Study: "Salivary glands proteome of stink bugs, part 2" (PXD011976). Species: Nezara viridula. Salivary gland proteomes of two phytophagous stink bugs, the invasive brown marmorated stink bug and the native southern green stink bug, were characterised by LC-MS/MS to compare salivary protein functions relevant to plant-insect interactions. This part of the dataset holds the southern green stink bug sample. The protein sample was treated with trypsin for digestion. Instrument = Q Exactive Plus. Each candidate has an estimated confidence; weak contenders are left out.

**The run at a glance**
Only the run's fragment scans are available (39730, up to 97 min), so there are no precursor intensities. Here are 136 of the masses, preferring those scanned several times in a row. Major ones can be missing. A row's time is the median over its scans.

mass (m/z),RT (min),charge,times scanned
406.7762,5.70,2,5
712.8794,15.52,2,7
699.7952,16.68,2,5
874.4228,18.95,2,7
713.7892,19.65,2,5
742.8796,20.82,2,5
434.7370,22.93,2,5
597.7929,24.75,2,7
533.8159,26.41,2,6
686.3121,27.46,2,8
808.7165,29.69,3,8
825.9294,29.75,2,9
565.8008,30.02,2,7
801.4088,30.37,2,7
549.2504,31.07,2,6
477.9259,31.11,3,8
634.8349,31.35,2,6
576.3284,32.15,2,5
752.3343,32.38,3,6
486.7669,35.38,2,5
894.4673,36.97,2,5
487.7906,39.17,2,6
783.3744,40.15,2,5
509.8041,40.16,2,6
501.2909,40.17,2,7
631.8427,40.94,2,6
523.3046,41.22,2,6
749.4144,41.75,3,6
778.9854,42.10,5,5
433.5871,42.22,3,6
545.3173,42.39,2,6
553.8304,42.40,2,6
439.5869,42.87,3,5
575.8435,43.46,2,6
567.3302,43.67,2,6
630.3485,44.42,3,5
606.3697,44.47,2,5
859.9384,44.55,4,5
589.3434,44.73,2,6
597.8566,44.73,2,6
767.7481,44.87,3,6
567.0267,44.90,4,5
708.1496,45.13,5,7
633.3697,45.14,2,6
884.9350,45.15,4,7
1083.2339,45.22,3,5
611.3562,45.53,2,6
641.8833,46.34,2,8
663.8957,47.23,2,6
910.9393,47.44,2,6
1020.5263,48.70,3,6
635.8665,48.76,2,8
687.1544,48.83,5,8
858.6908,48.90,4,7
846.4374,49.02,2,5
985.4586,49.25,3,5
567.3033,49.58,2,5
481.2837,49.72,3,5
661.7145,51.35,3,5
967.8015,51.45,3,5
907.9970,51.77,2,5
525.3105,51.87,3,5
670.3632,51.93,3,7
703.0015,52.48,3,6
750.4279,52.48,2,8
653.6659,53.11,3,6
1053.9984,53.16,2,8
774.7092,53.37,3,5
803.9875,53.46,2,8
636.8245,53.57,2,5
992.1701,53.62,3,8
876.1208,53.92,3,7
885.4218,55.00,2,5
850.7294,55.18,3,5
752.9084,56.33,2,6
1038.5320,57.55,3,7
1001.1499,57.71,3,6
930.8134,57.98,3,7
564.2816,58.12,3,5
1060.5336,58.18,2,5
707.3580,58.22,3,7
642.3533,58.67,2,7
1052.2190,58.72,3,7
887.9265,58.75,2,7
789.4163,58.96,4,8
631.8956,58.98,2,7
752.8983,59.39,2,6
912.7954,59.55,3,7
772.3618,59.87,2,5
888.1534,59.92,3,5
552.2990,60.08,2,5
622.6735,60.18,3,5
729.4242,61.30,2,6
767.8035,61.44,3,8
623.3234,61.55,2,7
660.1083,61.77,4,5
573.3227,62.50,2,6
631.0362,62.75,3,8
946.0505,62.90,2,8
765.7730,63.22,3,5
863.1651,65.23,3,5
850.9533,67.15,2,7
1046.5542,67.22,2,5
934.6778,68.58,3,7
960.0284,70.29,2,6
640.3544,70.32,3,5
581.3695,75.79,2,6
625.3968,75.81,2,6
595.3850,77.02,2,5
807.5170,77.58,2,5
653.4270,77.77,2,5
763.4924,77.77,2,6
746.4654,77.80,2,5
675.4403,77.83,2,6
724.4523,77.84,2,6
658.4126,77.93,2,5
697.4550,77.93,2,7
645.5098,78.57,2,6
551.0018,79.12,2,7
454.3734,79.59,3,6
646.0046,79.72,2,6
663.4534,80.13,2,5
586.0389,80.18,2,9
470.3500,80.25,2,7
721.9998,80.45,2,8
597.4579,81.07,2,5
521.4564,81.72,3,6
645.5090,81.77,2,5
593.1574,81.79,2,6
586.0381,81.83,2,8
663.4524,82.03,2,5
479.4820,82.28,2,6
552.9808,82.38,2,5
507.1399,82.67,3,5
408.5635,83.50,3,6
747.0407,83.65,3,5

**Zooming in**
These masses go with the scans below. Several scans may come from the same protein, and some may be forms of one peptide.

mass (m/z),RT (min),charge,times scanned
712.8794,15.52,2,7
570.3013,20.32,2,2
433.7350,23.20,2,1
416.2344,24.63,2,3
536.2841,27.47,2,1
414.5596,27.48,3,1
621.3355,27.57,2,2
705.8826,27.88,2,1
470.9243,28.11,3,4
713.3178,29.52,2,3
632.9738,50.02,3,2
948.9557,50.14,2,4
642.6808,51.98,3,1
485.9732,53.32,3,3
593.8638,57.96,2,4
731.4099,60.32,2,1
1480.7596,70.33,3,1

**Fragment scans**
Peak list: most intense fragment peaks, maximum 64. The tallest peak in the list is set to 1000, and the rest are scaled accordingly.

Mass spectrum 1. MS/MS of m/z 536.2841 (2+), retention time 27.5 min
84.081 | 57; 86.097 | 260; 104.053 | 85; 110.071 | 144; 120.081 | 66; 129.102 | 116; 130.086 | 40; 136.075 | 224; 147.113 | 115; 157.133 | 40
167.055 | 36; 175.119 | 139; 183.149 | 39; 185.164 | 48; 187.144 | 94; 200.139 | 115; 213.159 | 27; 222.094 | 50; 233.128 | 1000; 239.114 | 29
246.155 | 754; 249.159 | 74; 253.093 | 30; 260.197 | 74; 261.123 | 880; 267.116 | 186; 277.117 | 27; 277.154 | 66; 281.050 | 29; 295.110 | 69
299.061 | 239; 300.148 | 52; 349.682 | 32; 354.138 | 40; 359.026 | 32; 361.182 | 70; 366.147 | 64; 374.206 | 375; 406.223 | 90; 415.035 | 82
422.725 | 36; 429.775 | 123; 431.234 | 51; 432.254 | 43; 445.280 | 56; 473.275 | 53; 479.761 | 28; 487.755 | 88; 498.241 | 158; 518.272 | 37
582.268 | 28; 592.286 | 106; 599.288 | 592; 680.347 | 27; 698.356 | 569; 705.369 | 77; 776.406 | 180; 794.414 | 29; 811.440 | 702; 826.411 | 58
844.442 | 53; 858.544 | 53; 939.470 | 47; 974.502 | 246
First choice: PYLVTHDAR
Match probability: 0.99
Protein: 40S ribosomal protein S4 (NEZAVI_LOCUS207, A0A9P0E591)
Annotated peaks: 175.119 is y1, 246.155 is y2, 361.182 is y3, 498.241 is y4, 599.288 is y5, 300.148 is y5^2, 698.356 is y6, 349.682 is y6^2, 811.440 is y7, 406.223 is y7^2, 974.502 is y8, 487.755 is y8^2, 261.123 is b2, 374.206 is b3, 473.275 is b4, 826.411 is b7, 680.347 is y6-H2O, 794.414 is y7-NH3, 233.128 is a2, 445.280 is a4, 185.164 is int(LV-CO), 213.159 is int(LV), 239.114 is int(TH), 249.159 is int(YL-CO), 253.093 is int(HD), 277.154 is int(YL), 354.138 is int(THD), 86.097 is L/I immonium, 110.071 is H immonium, 136.075 is Y immonium

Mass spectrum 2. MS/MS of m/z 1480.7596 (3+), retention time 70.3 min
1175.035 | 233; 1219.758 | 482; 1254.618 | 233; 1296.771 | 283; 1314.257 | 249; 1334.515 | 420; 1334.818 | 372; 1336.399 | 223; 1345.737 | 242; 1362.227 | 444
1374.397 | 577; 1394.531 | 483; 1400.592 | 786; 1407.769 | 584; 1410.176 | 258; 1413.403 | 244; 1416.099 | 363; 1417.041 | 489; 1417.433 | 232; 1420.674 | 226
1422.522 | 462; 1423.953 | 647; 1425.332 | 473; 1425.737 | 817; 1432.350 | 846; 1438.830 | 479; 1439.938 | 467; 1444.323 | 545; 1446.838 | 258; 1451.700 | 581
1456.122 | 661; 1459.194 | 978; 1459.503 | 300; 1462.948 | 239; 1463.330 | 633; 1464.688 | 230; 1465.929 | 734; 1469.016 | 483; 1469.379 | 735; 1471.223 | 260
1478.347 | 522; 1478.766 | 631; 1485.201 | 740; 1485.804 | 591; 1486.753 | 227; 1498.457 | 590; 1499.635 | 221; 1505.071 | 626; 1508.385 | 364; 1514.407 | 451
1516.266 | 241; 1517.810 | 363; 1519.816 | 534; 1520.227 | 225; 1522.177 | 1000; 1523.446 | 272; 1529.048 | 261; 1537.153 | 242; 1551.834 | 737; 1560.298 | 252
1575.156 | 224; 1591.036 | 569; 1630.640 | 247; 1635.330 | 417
First choice: no confident match

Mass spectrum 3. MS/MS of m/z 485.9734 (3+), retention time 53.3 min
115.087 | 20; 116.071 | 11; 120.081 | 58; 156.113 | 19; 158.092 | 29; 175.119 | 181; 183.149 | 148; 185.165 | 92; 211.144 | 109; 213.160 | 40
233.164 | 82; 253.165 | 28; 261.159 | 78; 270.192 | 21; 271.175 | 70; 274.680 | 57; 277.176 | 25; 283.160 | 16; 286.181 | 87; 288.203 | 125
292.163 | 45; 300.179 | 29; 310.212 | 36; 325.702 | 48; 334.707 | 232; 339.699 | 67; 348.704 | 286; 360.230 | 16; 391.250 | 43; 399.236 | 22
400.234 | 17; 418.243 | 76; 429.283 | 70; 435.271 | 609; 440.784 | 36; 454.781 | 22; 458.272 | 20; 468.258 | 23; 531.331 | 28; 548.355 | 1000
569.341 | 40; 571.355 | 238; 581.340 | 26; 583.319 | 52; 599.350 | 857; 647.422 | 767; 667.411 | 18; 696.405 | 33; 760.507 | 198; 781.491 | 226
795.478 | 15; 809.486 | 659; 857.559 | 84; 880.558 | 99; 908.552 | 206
First choice: LRESLPLVIFLR
Match probability: 0.99
Protein: 40S ribosomal protein S4 (NEZAVI_LOCUS207, A0A9P0E591)
Annotated peaks: 175.119 is y1, 288.203 is y2, 435.271 is y3, 548.355 is y4, 274.680 is y4^2, 647.422 is y5, 760.507 is y6, 857.559 is y7, 429.283 is y7^2, 270.192 is b2, 399.236 is b3, 599.350 is b5, 300.179 is b5^2, 696.405 is b6, 348.704 is b6^2, 809.486 is b7, 908.552 is b8, 454.781 is b8^2, 158.092 is y1-NH3, 271.175 is y2-NH3, 418.243 is y3-NH3, 531.331 is y4-NH3, 253.165 is b2-NH3, 468.258 is b4-H2O, 581.340 is b5-H2O, 339.699 is b6-H2O^2, 571.355 is a5, 781.491 is a7, 880.558 is a8, 183.149 is int(LP-CO), 185.165 is int(LV-CO), 211.144 is int(LP), 213.160 is int(LV), 233.164 is int(IF-CO), 261.159 is int(IF), 310.212 is int(PLV), 360.230 is int(VIF), 120.081 is F immonium

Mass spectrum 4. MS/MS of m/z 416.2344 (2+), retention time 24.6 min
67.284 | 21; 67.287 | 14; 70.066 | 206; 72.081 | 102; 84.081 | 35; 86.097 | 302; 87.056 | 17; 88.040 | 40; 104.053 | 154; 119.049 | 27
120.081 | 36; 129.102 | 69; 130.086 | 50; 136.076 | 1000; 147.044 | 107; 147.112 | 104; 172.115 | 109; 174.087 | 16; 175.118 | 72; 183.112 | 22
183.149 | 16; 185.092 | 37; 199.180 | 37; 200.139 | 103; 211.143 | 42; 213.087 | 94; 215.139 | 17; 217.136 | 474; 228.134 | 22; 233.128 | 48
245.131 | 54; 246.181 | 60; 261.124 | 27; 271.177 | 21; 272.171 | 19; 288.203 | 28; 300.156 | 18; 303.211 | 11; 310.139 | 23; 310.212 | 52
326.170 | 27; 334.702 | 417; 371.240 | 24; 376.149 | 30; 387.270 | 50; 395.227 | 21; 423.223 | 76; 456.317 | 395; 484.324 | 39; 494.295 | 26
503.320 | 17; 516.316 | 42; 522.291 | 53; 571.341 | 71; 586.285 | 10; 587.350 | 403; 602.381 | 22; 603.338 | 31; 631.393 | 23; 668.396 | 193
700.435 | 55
First choice: YPDPLVK
Match probability: 0.99
Protein: 40S ribosomal protein S4 (NEZAVI_LOCUS207, A0A9P0E591)
Annotated peaks: 147.112 is y1, 246.181 is y2, 456.317 is y4, 571.341 is y5, 668.396 is y6, 334.702 is y6^2, 261.124 is b2, 376.149 is b3, 586.285 is b5, 129.102 is y1-H2O, 130.086 is y1-NH3, 233.128 is a2, 183.149 is int(PL-CO), 185.092 is int(PD-CO), 211.143 is int(PL), 213.087 is int(PD), 310.139 is int(PDP), 310.212 is int(PLV), 326.170 is int(DPL), 423.223 is int(PDPL), 522.291 is int(PDPLV), 70.066 is P immonium, 72.081 is V immonium, 84.081 is K-NH3 immonium, 86.097 is L/I immonium, 88.040 is D immonium, 136.076 is Y immonium

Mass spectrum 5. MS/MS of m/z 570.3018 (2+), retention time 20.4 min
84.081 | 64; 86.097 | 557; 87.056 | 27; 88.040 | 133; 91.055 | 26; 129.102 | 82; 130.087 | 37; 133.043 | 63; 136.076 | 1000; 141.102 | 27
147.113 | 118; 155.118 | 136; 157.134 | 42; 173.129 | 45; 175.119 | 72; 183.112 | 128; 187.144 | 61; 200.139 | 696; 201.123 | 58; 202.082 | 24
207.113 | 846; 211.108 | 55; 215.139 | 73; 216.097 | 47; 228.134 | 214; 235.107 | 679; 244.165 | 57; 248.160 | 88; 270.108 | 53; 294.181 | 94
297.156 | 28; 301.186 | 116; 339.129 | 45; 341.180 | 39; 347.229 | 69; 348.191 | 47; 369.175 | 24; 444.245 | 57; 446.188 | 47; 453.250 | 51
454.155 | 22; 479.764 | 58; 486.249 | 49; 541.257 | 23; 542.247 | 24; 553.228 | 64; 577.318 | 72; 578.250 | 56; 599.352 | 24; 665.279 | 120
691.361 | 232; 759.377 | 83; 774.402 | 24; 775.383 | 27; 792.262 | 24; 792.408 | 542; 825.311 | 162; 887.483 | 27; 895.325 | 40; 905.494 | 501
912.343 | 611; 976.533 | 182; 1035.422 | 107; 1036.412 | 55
First choice: YALTNTEVTK
Match probability: 0.99
Protein: 40S ribosomal protein S4 (NEZAVI_LOCUS207, A0A9P0E591)
Annotated peaks: 147.113 is y1, 248.160 is y2, 347.229 is y3, 577.318 is y5, 691.361 is y6, 792.408 is y7, 905.494 is y8, 453.250 is y8^2, 976.533 is y9, 235.107 is b2, 348.191 is b3, 129.102 is y1-H2O, 130.087 is y1-NH3, 774.402 is y7-H2O, 775.383 is y7-NH3, 887.483 is y8-H2O, 444.245 is y8-H2O^2, 479.764 is y9-H2O^2, 207.113 is a2, 173.129 is int(VT-CO), 183.112 is int(VT-H2O), 187.144 is int(LT-CO), 201.123 is int(VT), 215.139 is int(LT), 216.097 is int(TN), 446.188 is int(TNTE), 84.081 is K-NH3 immonium, 86.097 is L/I immonium, 87.056 is N immonium, 136.076 is Y immonium

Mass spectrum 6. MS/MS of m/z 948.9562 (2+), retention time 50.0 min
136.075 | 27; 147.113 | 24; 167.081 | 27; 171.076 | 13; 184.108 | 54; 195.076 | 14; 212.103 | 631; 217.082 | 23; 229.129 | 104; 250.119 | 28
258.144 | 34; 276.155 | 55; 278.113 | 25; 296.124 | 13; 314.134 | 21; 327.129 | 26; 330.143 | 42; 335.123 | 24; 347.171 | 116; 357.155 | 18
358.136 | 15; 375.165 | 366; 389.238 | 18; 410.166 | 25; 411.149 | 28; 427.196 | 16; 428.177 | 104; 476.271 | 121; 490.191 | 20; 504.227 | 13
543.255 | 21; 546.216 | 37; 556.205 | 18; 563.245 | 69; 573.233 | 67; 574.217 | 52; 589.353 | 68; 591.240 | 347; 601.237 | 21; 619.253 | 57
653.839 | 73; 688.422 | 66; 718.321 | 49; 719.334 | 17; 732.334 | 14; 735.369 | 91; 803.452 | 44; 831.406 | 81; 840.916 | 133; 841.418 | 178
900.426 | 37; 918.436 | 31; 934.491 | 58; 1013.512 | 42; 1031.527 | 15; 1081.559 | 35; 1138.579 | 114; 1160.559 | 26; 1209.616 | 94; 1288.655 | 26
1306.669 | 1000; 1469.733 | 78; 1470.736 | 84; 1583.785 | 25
First choice: TDPNYPAGFMDVISIEK
Match probability: 0.99
Protein: 40S ribosomal protein S4 (NEZAVI_LOCUS207, A0A9P0E591)
Annotated peaks: 147.113 is y1, 276.155 is y2, 389.238 is y3, 476.271 is y4, 589.353 is y5, 688.422 is y6, 803.452 is y7, 934.491 is y8, 1081.559 is y9, 1138.579 is y10, 1209.616 is y11, 1306.669 is y12, 653.839 is y12^2, 1469.733 is y13, 735.369 is y13^2, 1583.785 is y14, 840.916 is y15^2, 217.082 is b2, 314.134 is b3, 428.177 is b4, 591.240 is b5, 258.144 is y2-H2O, 1288.655 is y12-H2O, 296.124 is b3-H2O, 410.166 is b4-H2O, 411.149 is b4-NH3, 573.233 is b5-H2O, 574.217 is b5-NH3, 563.245 is a5, 184.108 is int(PN-CO), 212.103 is int(PN), 250.119 is int(NY-CO), 278.113 is int(NY), 327.129 is int(DPN), 375.165 is int(PNY), 490.191 is int(DPNY), 504.227 is int(PAGFM), 543.255 is int(PNYPA), 619.253 is int(PAGFMD), 136.075 is Y immonium, 841.418 is y15^2 isotope, 1470.736 is y13 isotope

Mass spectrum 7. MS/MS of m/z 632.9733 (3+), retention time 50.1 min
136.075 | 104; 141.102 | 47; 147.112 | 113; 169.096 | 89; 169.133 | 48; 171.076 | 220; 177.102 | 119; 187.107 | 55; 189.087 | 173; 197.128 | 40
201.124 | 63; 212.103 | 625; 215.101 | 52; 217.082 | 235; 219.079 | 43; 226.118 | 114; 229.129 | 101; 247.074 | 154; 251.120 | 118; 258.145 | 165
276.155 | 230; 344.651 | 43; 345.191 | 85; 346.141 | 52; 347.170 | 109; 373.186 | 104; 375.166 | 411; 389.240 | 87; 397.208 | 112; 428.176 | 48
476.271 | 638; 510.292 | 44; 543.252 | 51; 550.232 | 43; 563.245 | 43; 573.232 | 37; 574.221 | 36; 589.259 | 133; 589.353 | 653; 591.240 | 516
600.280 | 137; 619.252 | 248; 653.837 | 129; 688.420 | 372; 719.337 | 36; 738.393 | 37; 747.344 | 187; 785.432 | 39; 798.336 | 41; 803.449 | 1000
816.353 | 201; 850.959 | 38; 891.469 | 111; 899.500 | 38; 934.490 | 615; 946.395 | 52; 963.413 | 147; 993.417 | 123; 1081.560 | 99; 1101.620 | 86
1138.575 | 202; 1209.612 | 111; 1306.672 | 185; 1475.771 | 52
Same neutral mass as scan 6, in a different charge state and at about the same time. Shared peaks include scan 6's y6, y7, y8, y9, y10, y11, y12 and y12^2.
First choice: TDPNYPAGFMDVISIEK
Match probability: 0.99
Protein: 40S ribosomal protein S4 (NEZAVI_LOCUS207, A0A9P0E591)
Annotated peaks: 147.112 is y1, 276.155 is y2, 389.240 is y3, 476.271 is y4, 589.353 is y5, 688.420 is y6, 803.449 is y7, 934.490 is y8, 1081.560 is y9, 1138.575 is y10, 1209.612 is y11, 1306.672 is y12, 653.837 is y12^2, 217.082 is b2, 428.176 is b4, 591.240 is b5, 816.353 is b8, 963.413 is b9, 258.145 is y2-H2O, 785.432 is y7-H2O, 573.232 is b5-H2O, 574.221 is b5-NH3, 798.336 is b8-H2O, 946.395 is b9-NH3, 189.087 is a2, 563.245 is a5, 141.102 is int(PA-CO), 169.096 is int(PA), 187.107 is int(DV-CO), 201.124 is int(IS), 212.103 is int(PN), 215.101 is int(DV), 219.079 is int(MD-CO), 226.118 is int(PAG), 247.074 is int(MD), 346.141 is int(MDV), 373.186 is int(PAGF), 375.166 is int(PNY), 543.252 is int(PNYPA), 600.280 is int(PNYPAG), 619.252 is int(PAGFMD), 136.075 is Y immonium

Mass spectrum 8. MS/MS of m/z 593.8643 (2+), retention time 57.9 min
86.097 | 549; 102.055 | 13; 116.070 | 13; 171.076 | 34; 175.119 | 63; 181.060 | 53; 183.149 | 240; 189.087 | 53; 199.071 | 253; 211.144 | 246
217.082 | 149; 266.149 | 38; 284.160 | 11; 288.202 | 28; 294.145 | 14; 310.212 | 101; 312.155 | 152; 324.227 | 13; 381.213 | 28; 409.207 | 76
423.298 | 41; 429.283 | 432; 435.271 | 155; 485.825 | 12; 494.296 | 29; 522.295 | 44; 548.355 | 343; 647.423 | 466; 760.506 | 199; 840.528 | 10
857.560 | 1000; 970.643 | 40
Compared with scan 3, this peptide measures about 269.18 Da lighter. Shared peaks include that scan's y1, y2, y3, y4, y5, y6, y7 and y7^2.
First choice: ESLPLVIFLR
Match probability: 0.99
Protein: 40S ribosomal protein S4 (NEZAVI_LOCUS207, A0A9P0E591)
Annotated peaks: 175.119 is y1, 288.202 is y2, 435.271 is y3, 548.355 is y4, 647.423 is y5, 760.506 is y6, 857.560 is y7, 429.283 is y7^2, 970.643 is y8, 485.825 is y8^2, 217.082 is b2, 840.528 is y7-NH3, 199.071 is b2-H2O, 312.155 is b3-H2O, 409.207 is b4-H2O, 522.295 is b5-H2O, 102.055 is a1, 189.087 is a2, 183.149 is int(LP-CO), 211.144 is int(LP), 310.212 is int(PLV), 324.227 is int(LPL), 423.298 is int(LPLV), 86.097 is L/I immonium

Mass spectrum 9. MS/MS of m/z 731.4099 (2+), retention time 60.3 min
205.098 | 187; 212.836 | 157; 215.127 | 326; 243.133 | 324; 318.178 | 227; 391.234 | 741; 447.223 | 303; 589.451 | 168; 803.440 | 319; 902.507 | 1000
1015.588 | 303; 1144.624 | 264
First choice: GFLEIVANNLPFK
Match probability: 0.99
Protein: Large ribosomal subunit protein uL16m (NEZAVI_LOCUS10533, A0A9P0HH94)
Annotated peaks: 391.234 is y3, 803.440 is y7, 902.507 is y8, 1015.588 is y9, 1144.624 is y10, 205.098 is b2, 318.178 is b3, 447.223 is b4, 243.133 is int(LE)

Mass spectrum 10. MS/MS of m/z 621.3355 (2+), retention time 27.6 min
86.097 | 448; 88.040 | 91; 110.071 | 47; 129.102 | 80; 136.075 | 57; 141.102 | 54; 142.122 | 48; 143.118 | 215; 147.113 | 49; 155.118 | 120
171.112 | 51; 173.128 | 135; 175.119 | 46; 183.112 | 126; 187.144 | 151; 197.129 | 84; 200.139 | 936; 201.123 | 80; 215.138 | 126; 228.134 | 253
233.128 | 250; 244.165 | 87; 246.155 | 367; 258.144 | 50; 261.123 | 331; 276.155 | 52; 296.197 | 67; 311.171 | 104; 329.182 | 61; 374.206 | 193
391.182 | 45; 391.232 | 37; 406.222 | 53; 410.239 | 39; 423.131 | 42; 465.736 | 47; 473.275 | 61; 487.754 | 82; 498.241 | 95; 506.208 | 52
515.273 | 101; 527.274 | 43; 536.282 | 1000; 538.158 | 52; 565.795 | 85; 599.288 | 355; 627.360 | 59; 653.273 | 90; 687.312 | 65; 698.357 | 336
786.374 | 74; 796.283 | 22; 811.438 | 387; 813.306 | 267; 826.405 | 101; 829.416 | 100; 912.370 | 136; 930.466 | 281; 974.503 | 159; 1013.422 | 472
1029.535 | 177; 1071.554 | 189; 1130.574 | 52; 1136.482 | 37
Compared with scan 1, this peptide measures about 170.10 Da heavier. The peaks in common include scan 1's y2, y4, y5, y6, y7, y7^2, y8 and y8^2.
First choice: GIPYLVTHDAR
Match probability: 0.99
Protein: 40S ribosomal protein S4 (NEZAVI_LOCUS207, A0A9P0E591)
Annotated peaks: 175.119 is y1, 246.155 is y2, 498.241 is y4, 599.288 is y5, 698.357 is y6, 811.438 is y7, 406.222 is y7^2, 974.503 is y8, 487.754 is y8^2, 1071.554 is y9, 536.282 is y9^2, 171.112 is b2, 527.274 is y9-H2O^2, 143.118 is a2, 374.206 is int(IPY), 473.275 is int(PYLV), 86.097 is L/I immonium, 88.040 is D immonium, 110.071 is H immonium, 136.075 is Y immonium

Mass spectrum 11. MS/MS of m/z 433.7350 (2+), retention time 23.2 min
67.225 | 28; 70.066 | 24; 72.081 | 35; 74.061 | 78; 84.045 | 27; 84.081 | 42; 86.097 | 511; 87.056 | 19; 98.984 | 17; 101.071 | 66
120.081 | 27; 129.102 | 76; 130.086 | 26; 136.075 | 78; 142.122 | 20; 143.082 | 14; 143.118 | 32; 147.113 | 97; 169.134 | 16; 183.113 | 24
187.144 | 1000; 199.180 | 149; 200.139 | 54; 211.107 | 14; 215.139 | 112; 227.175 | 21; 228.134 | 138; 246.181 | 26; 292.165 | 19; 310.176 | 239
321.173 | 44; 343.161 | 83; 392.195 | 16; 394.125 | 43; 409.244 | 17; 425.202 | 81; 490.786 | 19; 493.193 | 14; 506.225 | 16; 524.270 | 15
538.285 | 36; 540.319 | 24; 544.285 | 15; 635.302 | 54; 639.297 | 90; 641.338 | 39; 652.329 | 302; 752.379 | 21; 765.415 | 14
First choice: LTNVEYK
Match probability: 0.90
Protein: Uncharacterized protein (NEZAVI_LOCUS1470, A0A9P0E1Z4)
Annotated peaks: 147.113 is y1, 310.176 is y2, 538.285 is y4, 652.329 is y5, 215.139 is b2, 129.102 is y1-H2O, 130.086 is y1-NH3, 292.165 is y2-H2O, 635.302 is y5-NH3, 187.144 is a2, 343.161 is int(NVE), 506.225 is int(NVEY), 72.081 is V immonium, 74.061 is T immonium, 84.045 is E-H2O immonium, 84.081 is K-NH3 immonium, 86.097 is L/I immonium, 87.056 is N immonium, 136.075 is Y immonium

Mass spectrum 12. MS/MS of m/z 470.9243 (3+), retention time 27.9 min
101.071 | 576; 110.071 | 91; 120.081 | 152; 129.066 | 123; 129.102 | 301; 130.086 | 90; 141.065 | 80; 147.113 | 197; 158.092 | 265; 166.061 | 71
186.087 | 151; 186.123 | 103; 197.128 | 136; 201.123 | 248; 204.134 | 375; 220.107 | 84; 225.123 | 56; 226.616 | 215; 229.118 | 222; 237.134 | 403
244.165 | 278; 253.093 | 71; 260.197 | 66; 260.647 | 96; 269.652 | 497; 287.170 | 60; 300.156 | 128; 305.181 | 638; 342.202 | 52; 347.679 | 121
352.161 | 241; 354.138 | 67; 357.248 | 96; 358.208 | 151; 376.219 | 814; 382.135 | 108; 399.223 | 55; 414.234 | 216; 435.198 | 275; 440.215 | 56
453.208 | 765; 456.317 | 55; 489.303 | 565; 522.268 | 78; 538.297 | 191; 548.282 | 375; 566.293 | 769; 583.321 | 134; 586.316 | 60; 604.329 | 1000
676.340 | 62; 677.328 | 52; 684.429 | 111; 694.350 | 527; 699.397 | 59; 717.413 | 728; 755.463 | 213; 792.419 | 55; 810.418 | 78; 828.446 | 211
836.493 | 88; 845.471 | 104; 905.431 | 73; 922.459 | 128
First choice: VHDTIQLDIATGK
Match probability: 0.99
Protein: 40S ribosomal protein S4 (NEZAVI_LOCUS207, A0A9P0E591)
Annotated peaks: 147.113 is y1, 204.134 is y2, 305.181 is y3, 376.219 is y4, 489.303 is y5, 604.329 is y6, 717.413 is y7, 845.471 is y8, 237.134 is b2, 352.161 is b3, 453.208 is b4, 566.293 is b5, 694.350 is b6, 347.679 is b6^2, 922.459 is b8, 129.102 is y1-H2O, 130.086 is y1-NH3, 186.123 is y2-H2O, 287.170 is y3-H2O, 358.208 is y4-H2O, 586.316 is y6-H2O, 699.397 is y7-H2O, 828.446 is y8-NH3, 414.234 is y8-H2O^2, 435.198 is b4-H2O, 548.282 is b5-H2O, 676.340 is b6-H2O, 677.328 is b6-NH3, 905.431 is b8-NH3, 538.297 is a5, 201.123 is int(LD-CO), 229.118 is int(LD), 253.093 is int(HD), 300.156 is int(DIA), 342.202 is int(LDI), 354.138 is int(HDT), 101.071 is Q immonium, 110.071 is H immonium
Apparently also in the isolation window: NAADLVLPK, charge 2, m/z 470.78; its peaks: 186.087 is b2, 244.165 is y2, 357.248 is y3, 456.317 is y4, 684.429 is y6, 755.463 is y7

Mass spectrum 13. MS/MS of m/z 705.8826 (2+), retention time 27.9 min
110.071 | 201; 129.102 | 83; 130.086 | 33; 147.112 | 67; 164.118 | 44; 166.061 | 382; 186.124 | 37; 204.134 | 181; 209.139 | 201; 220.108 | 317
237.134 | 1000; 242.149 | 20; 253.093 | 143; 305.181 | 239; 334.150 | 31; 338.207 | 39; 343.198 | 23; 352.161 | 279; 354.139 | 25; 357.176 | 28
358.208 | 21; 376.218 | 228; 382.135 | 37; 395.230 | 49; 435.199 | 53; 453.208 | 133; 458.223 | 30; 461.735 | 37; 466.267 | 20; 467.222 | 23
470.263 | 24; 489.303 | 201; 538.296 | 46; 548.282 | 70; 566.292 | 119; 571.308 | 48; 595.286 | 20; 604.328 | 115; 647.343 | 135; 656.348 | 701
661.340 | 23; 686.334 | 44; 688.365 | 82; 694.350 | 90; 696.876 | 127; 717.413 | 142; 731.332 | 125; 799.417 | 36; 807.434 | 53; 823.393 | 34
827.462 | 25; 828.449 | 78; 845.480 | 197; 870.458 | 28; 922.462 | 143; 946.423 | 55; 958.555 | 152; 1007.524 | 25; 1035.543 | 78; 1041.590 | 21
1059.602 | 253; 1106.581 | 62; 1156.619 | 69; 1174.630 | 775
The same neutral mass as scan 12, in a different charge state and at about the same time. Shared peaks include scan 12's b8, y1, y2, y3, y4, y5, y6 and y7.
First choice: VHDTIQLDIATGK
Match probability: 0.99
Protein: 40S ribosomal protein S4 (NEZAVI_LOCUS207, A0A9P0E591)
Annotated peaks: 147.112 is y1, 204.134 is y2, 305.181 is y3, 376.218 is y4, 489.303 is y5, 604.328 is y6, 717.413 is y7, 958.555 is y9, 1059.602 is y10, 1174.630 is y11, 656.348 is y12^2, 237.134 is b2, 352.161 is b3, 453.208 is b4, 566.292 is b5, 694.350 is b6, 807.434 is b7, 922.462 is b8, 461.735 is b8^2, 1035.543 is b9, 1106.581 is b10, 129.102 is y1-H2O, 130.086 is y1-NH3, 186.124 is y2-H2O, 358.208 is y4-H2O, 827.462 is y8-H2O, 828.449 is y8-NH3, 1041.590 is y10-H2O, 1156.619 is y11-H2O, 647.343 is y12-H2O^2, 334.150 is b3-H2O, 435.199 is b4-H2O, 548.282 is b5-H2O, 209.139 is a2, 538.296 is a5, 696.876 is prec-H2O^2, 242.149 is int(IQ), 253.093 is int(HD), 343.198 is int(TIQ), 354.139 is int(HDT), 357.176 is int(QLD), 458.223 is int(DTIQ), 467.222 is int(HDTI), 470.263 is int(IQLD), 110.071 is H immonium

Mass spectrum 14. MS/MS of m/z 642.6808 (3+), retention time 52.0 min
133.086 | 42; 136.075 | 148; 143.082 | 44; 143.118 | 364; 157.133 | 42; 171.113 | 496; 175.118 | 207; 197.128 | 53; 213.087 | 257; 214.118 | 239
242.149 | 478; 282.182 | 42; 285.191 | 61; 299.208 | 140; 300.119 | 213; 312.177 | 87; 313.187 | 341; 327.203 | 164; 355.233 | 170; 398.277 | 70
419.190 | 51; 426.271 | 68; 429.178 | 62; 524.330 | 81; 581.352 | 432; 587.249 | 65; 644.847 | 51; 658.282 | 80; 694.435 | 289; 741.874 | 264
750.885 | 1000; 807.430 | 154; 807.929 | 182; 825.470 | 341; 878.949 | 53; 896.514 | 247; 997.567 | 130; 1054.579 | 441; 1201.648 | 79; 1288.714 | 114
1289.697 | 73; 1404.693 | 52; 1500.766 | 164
First choice: VAAALPDSFGTAMLGLVHR
Match probability: 0.99
Protein: Enoyl reductase (ER) domain-containing protein (NEZAVI_LOCUS5863, A0A9P0MHF8)
Annotated peaks: 175.118 is y1, 312.177 is y2, 524.330 is y4, 581.352 is y5, 694.435 is y6, 825.470 is y7, 896.514 is y8, 997.567 is y9, 1054.579 is y10, 1201.648 is y11, 644.847 is y12^2, 1500.766 is y14, 750.885 is y14^2, 807.430 is y15^2, 171.113 is b2, 242.149 is b3, 313.187 is b4, 426.271 is b5, 741.874 is y14-H2O^2, 143.118 is a2, 285.191 is a4, 398.277 is a5, 143.082 is int(AA), 213.087 is int(PD), 214.118 is int(AAA), 282.182 is int(ALP), 300.119 is int(PDS), 327.203 is int(AAAL), 807.929 is y15^2 isotope

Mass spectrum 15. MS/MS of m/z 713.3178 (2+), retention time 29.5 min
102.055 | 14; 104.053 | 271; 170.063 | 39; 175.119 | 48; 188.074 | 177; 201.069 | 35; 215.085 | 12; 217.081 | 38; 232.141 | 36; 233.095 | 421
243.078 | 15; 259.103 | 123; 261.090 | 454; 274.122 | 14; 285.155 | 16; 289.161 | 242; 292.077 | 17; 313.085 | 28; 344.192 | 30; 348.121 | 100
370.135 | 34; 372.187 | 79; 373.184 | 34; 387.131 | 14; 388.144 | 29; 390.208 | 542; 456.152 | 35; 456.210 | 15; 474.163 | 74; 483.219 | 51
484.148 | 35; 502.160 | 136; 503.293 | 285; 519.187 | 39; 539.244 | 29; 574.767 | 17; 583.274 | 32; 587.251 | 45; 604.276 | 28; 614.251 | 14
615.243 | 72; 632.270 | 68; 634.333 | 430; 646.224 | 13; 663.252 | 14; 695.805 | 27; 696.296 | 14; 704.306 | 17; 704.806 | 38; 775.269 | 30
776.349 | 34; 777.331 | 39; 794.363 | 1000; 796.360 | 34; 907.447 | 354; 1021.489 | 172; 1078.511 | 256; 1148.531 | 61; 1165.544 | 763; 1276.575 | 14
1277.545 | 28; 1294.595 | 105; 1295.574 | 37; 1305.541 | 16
First choice: MESGNLC[Carbamidomethyl]MITGGR
Match probability: 0.99
Protein: 40S ribosomal protein S4 (NEZAVI_LOCUS207, A0A9P0E591)
Annotated peaks: 175.119 is y1, 232.141 is y2, 289.161 is y3, 390.208 is y4, 503.293 is y5, 634.333 is y6, 794.363 is y7, 907.447 is y8, 1021.489 is y9, 1078.511 is y10, 1165.544 is y11, 583.274 is y11^2, 1294.595 is y12, 261.090 is b2, 348.121 is b3, 519.187 is b5, 632.270 is b6, 373.184 is y4-NH3, 776.349 is y7-H2O, 777.331 is y7-NH3, 574.767 is y11-NH3^2, 1276.575 is y12-H2O, 243.078 is b2-H2O, 387.131 is b4-H2O, 502.160 is b5-NH3, 615.243 is b6-NH3, 775.269 is b7-NH3, 233.095 is a2, 604.276 is a6, 704.306 is prec-H2O^2, 704.806 is prec-NH3^2, 217.081 is int(ES), 259.103 is int(SGN), 274.122 is int(LC[Carbamidomethyl]), 285.155 is int(GNL), 292.077 is int(C[Carbamidomethyl]M), 372.187 is int(SGNL), 388.144 is int(ESGN), 102.055 is E immonium, 104.053 is M immonium

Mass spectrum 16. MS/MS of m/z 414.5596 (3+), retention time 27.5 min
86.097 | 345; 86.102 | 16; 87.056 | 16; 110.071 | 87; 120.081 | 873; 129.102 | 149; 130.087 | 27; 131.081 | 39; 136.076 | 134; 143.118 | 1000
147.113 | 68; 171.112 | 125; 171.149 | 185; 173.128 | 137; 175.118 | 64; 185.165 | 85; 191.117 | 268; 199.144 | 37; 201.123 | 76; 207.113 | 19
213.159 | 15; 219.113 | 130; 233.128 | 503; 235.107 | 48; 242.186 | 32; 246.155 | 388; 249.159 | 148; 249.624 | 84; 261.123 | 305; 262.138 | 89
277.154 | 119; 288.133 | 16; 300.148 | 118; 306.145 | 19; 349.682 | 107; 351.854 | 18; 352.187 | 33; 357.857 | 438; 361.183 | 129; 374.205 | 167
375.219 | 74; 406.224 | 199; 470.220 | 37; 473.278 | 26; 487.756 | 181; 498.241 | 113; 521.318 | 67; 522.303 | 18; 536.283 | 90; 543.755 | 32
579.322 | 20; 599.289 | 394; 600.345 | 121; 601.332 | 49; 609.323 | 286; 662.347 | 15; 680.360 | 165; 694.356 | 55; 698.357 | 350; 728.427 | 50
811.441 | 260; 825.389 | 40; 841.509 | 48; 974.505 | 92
The same neutral mass as scan 10, at another charge and at about the same time. Recurring here: that scan's y4, y5, y6, y7, y7^2, y8, y8^2 and y9^2.
First choice: GIPYLVTHDAR
Match probability: 0.99
Protein: 40S ribosomal protein S4 (NEZAVI_LOCUS207, A0A9P0E591)
Annotated peaks: 175.118 is y1, 246.155 is y2, 361.183 is y3, 498.241 is y4, 249.624 is y4^2, 599.289 is y5, 300.148 is y5^2, 698.357 is y6, 349.682 is y6^2, 811.441 is y7, 406.224 is y7^2, 974.505 is y8, 487.756 is y8^2, 536.283 is y9^2, 357.857 is y9^3, 171.112 is b2, 143.118 is a2, 173.128 is int(VT-CO), 185.165 is int(LV-CO), 201.123 is int(VT), 213.159 is int(LV), 233.128 is int(PY-CO), 249.159 is int(YL-CO), 261.123 is int(PY), 277.154 is int(YL), 374.205 is int(IPY), 473.278 is int(PYLV), 86.097 is L/I immonium, 110.071 is H immonium, 136.076 is Y immonium
Apparently also in the isolation window: GTFNMDEFKR, charge 3, m/z 415.53; its peaks: 306.145 is b3, 579.322 is y4, 694.356 is y5, 825.389 is y6

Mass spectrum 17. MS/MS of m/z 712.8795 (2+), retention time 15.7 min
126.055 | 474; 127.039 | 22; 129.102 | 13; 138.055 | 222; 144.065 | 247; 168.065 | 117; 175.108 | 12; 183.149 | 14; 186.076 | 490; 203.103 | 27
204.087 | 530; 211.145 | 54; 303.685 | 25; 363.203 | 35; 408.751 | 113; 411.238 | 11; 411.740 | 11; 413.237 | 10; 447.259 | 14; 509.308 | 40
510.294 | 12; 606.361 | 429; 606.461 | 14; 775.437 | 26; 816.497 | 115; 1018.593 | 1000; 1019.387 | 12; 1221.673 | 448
First choice: unknown

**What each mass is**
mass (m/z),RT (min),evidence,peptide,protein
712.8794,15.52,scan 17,unknown,-
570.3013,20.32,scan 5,YALTNTEVTK,40S ribosomal protein S4 (A0A9P0E591)
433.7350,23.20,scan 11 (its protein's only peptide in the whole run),LTNVEYK,Uncharacterized protein (A0A9P0E1Z4) (rests on one peptide)
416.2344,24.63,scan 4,YPDPLVK,40S ribosomal protein S4 (A0A9P0E591)
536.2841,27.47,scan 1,PYLVTHDAR,40S ribosomal protein S4 (A0A9P0E591)
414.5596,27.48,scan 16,GIPYLVTHDAR,40S ribosomal protein S4 (A0A9P0E591)
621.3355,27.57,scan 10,GIPYLVTHDAR,40S ribosomal protein S4 (A0A9P0E591)
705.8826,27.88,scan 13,VHDTIQLDIATGK,40S ribosomal protein S4 (A0A9P0E591)
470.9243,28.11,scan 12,VHDTIQLDIATGK,40S ribosomal protein S4 (A0A9P0E591)
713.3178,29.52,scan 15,MESGNLC[Carbamidomethyl]MITGGR,40S ribosomal protein S4 (A0A9P0E591)
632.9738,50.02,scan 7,TDPNYPAGFMDVISIEK,40S ribosomal protein S4 (A0A9P0E591)
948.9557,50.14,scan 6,TDPNYPAGFMDVISIEK,40S ribosomal protein S4 (A0A9P0E591)
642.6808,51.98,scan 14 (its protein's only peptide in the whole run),VAAALPDSFGTAMLGLVHR,Enoyl reductase (ER) domain-containing protein (A0A9P0MHF8) (rests on one peptide)
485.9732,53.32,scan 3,LRESLPLVIFLR,40S ribosomal protein S4 (A0A9P0E591)
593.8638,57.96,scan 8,ESLPLVIFLR,40S ribosomal protein S4 (A0A9P0E591)
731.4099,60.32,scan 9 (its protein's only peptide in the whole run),GFLEIVANNLPFK,Large ribosomal subunit protein uL16m (A0A9P0HH94) (rests on one peptide)
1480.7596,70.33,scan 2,unknown,-

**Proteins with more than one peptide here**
- Scans 1, 3, 4, 5, 6, 7, 8, 10, 12, 13, 15 and 16: 9 peptides of 40S ribosomal protein S4 (NEZAVI_LOCUS207, A0A9P0E591). These scans cover residues 38-49, 54-63, 78-94, 135-145, 149-168 and 175-187 of its 263 residues.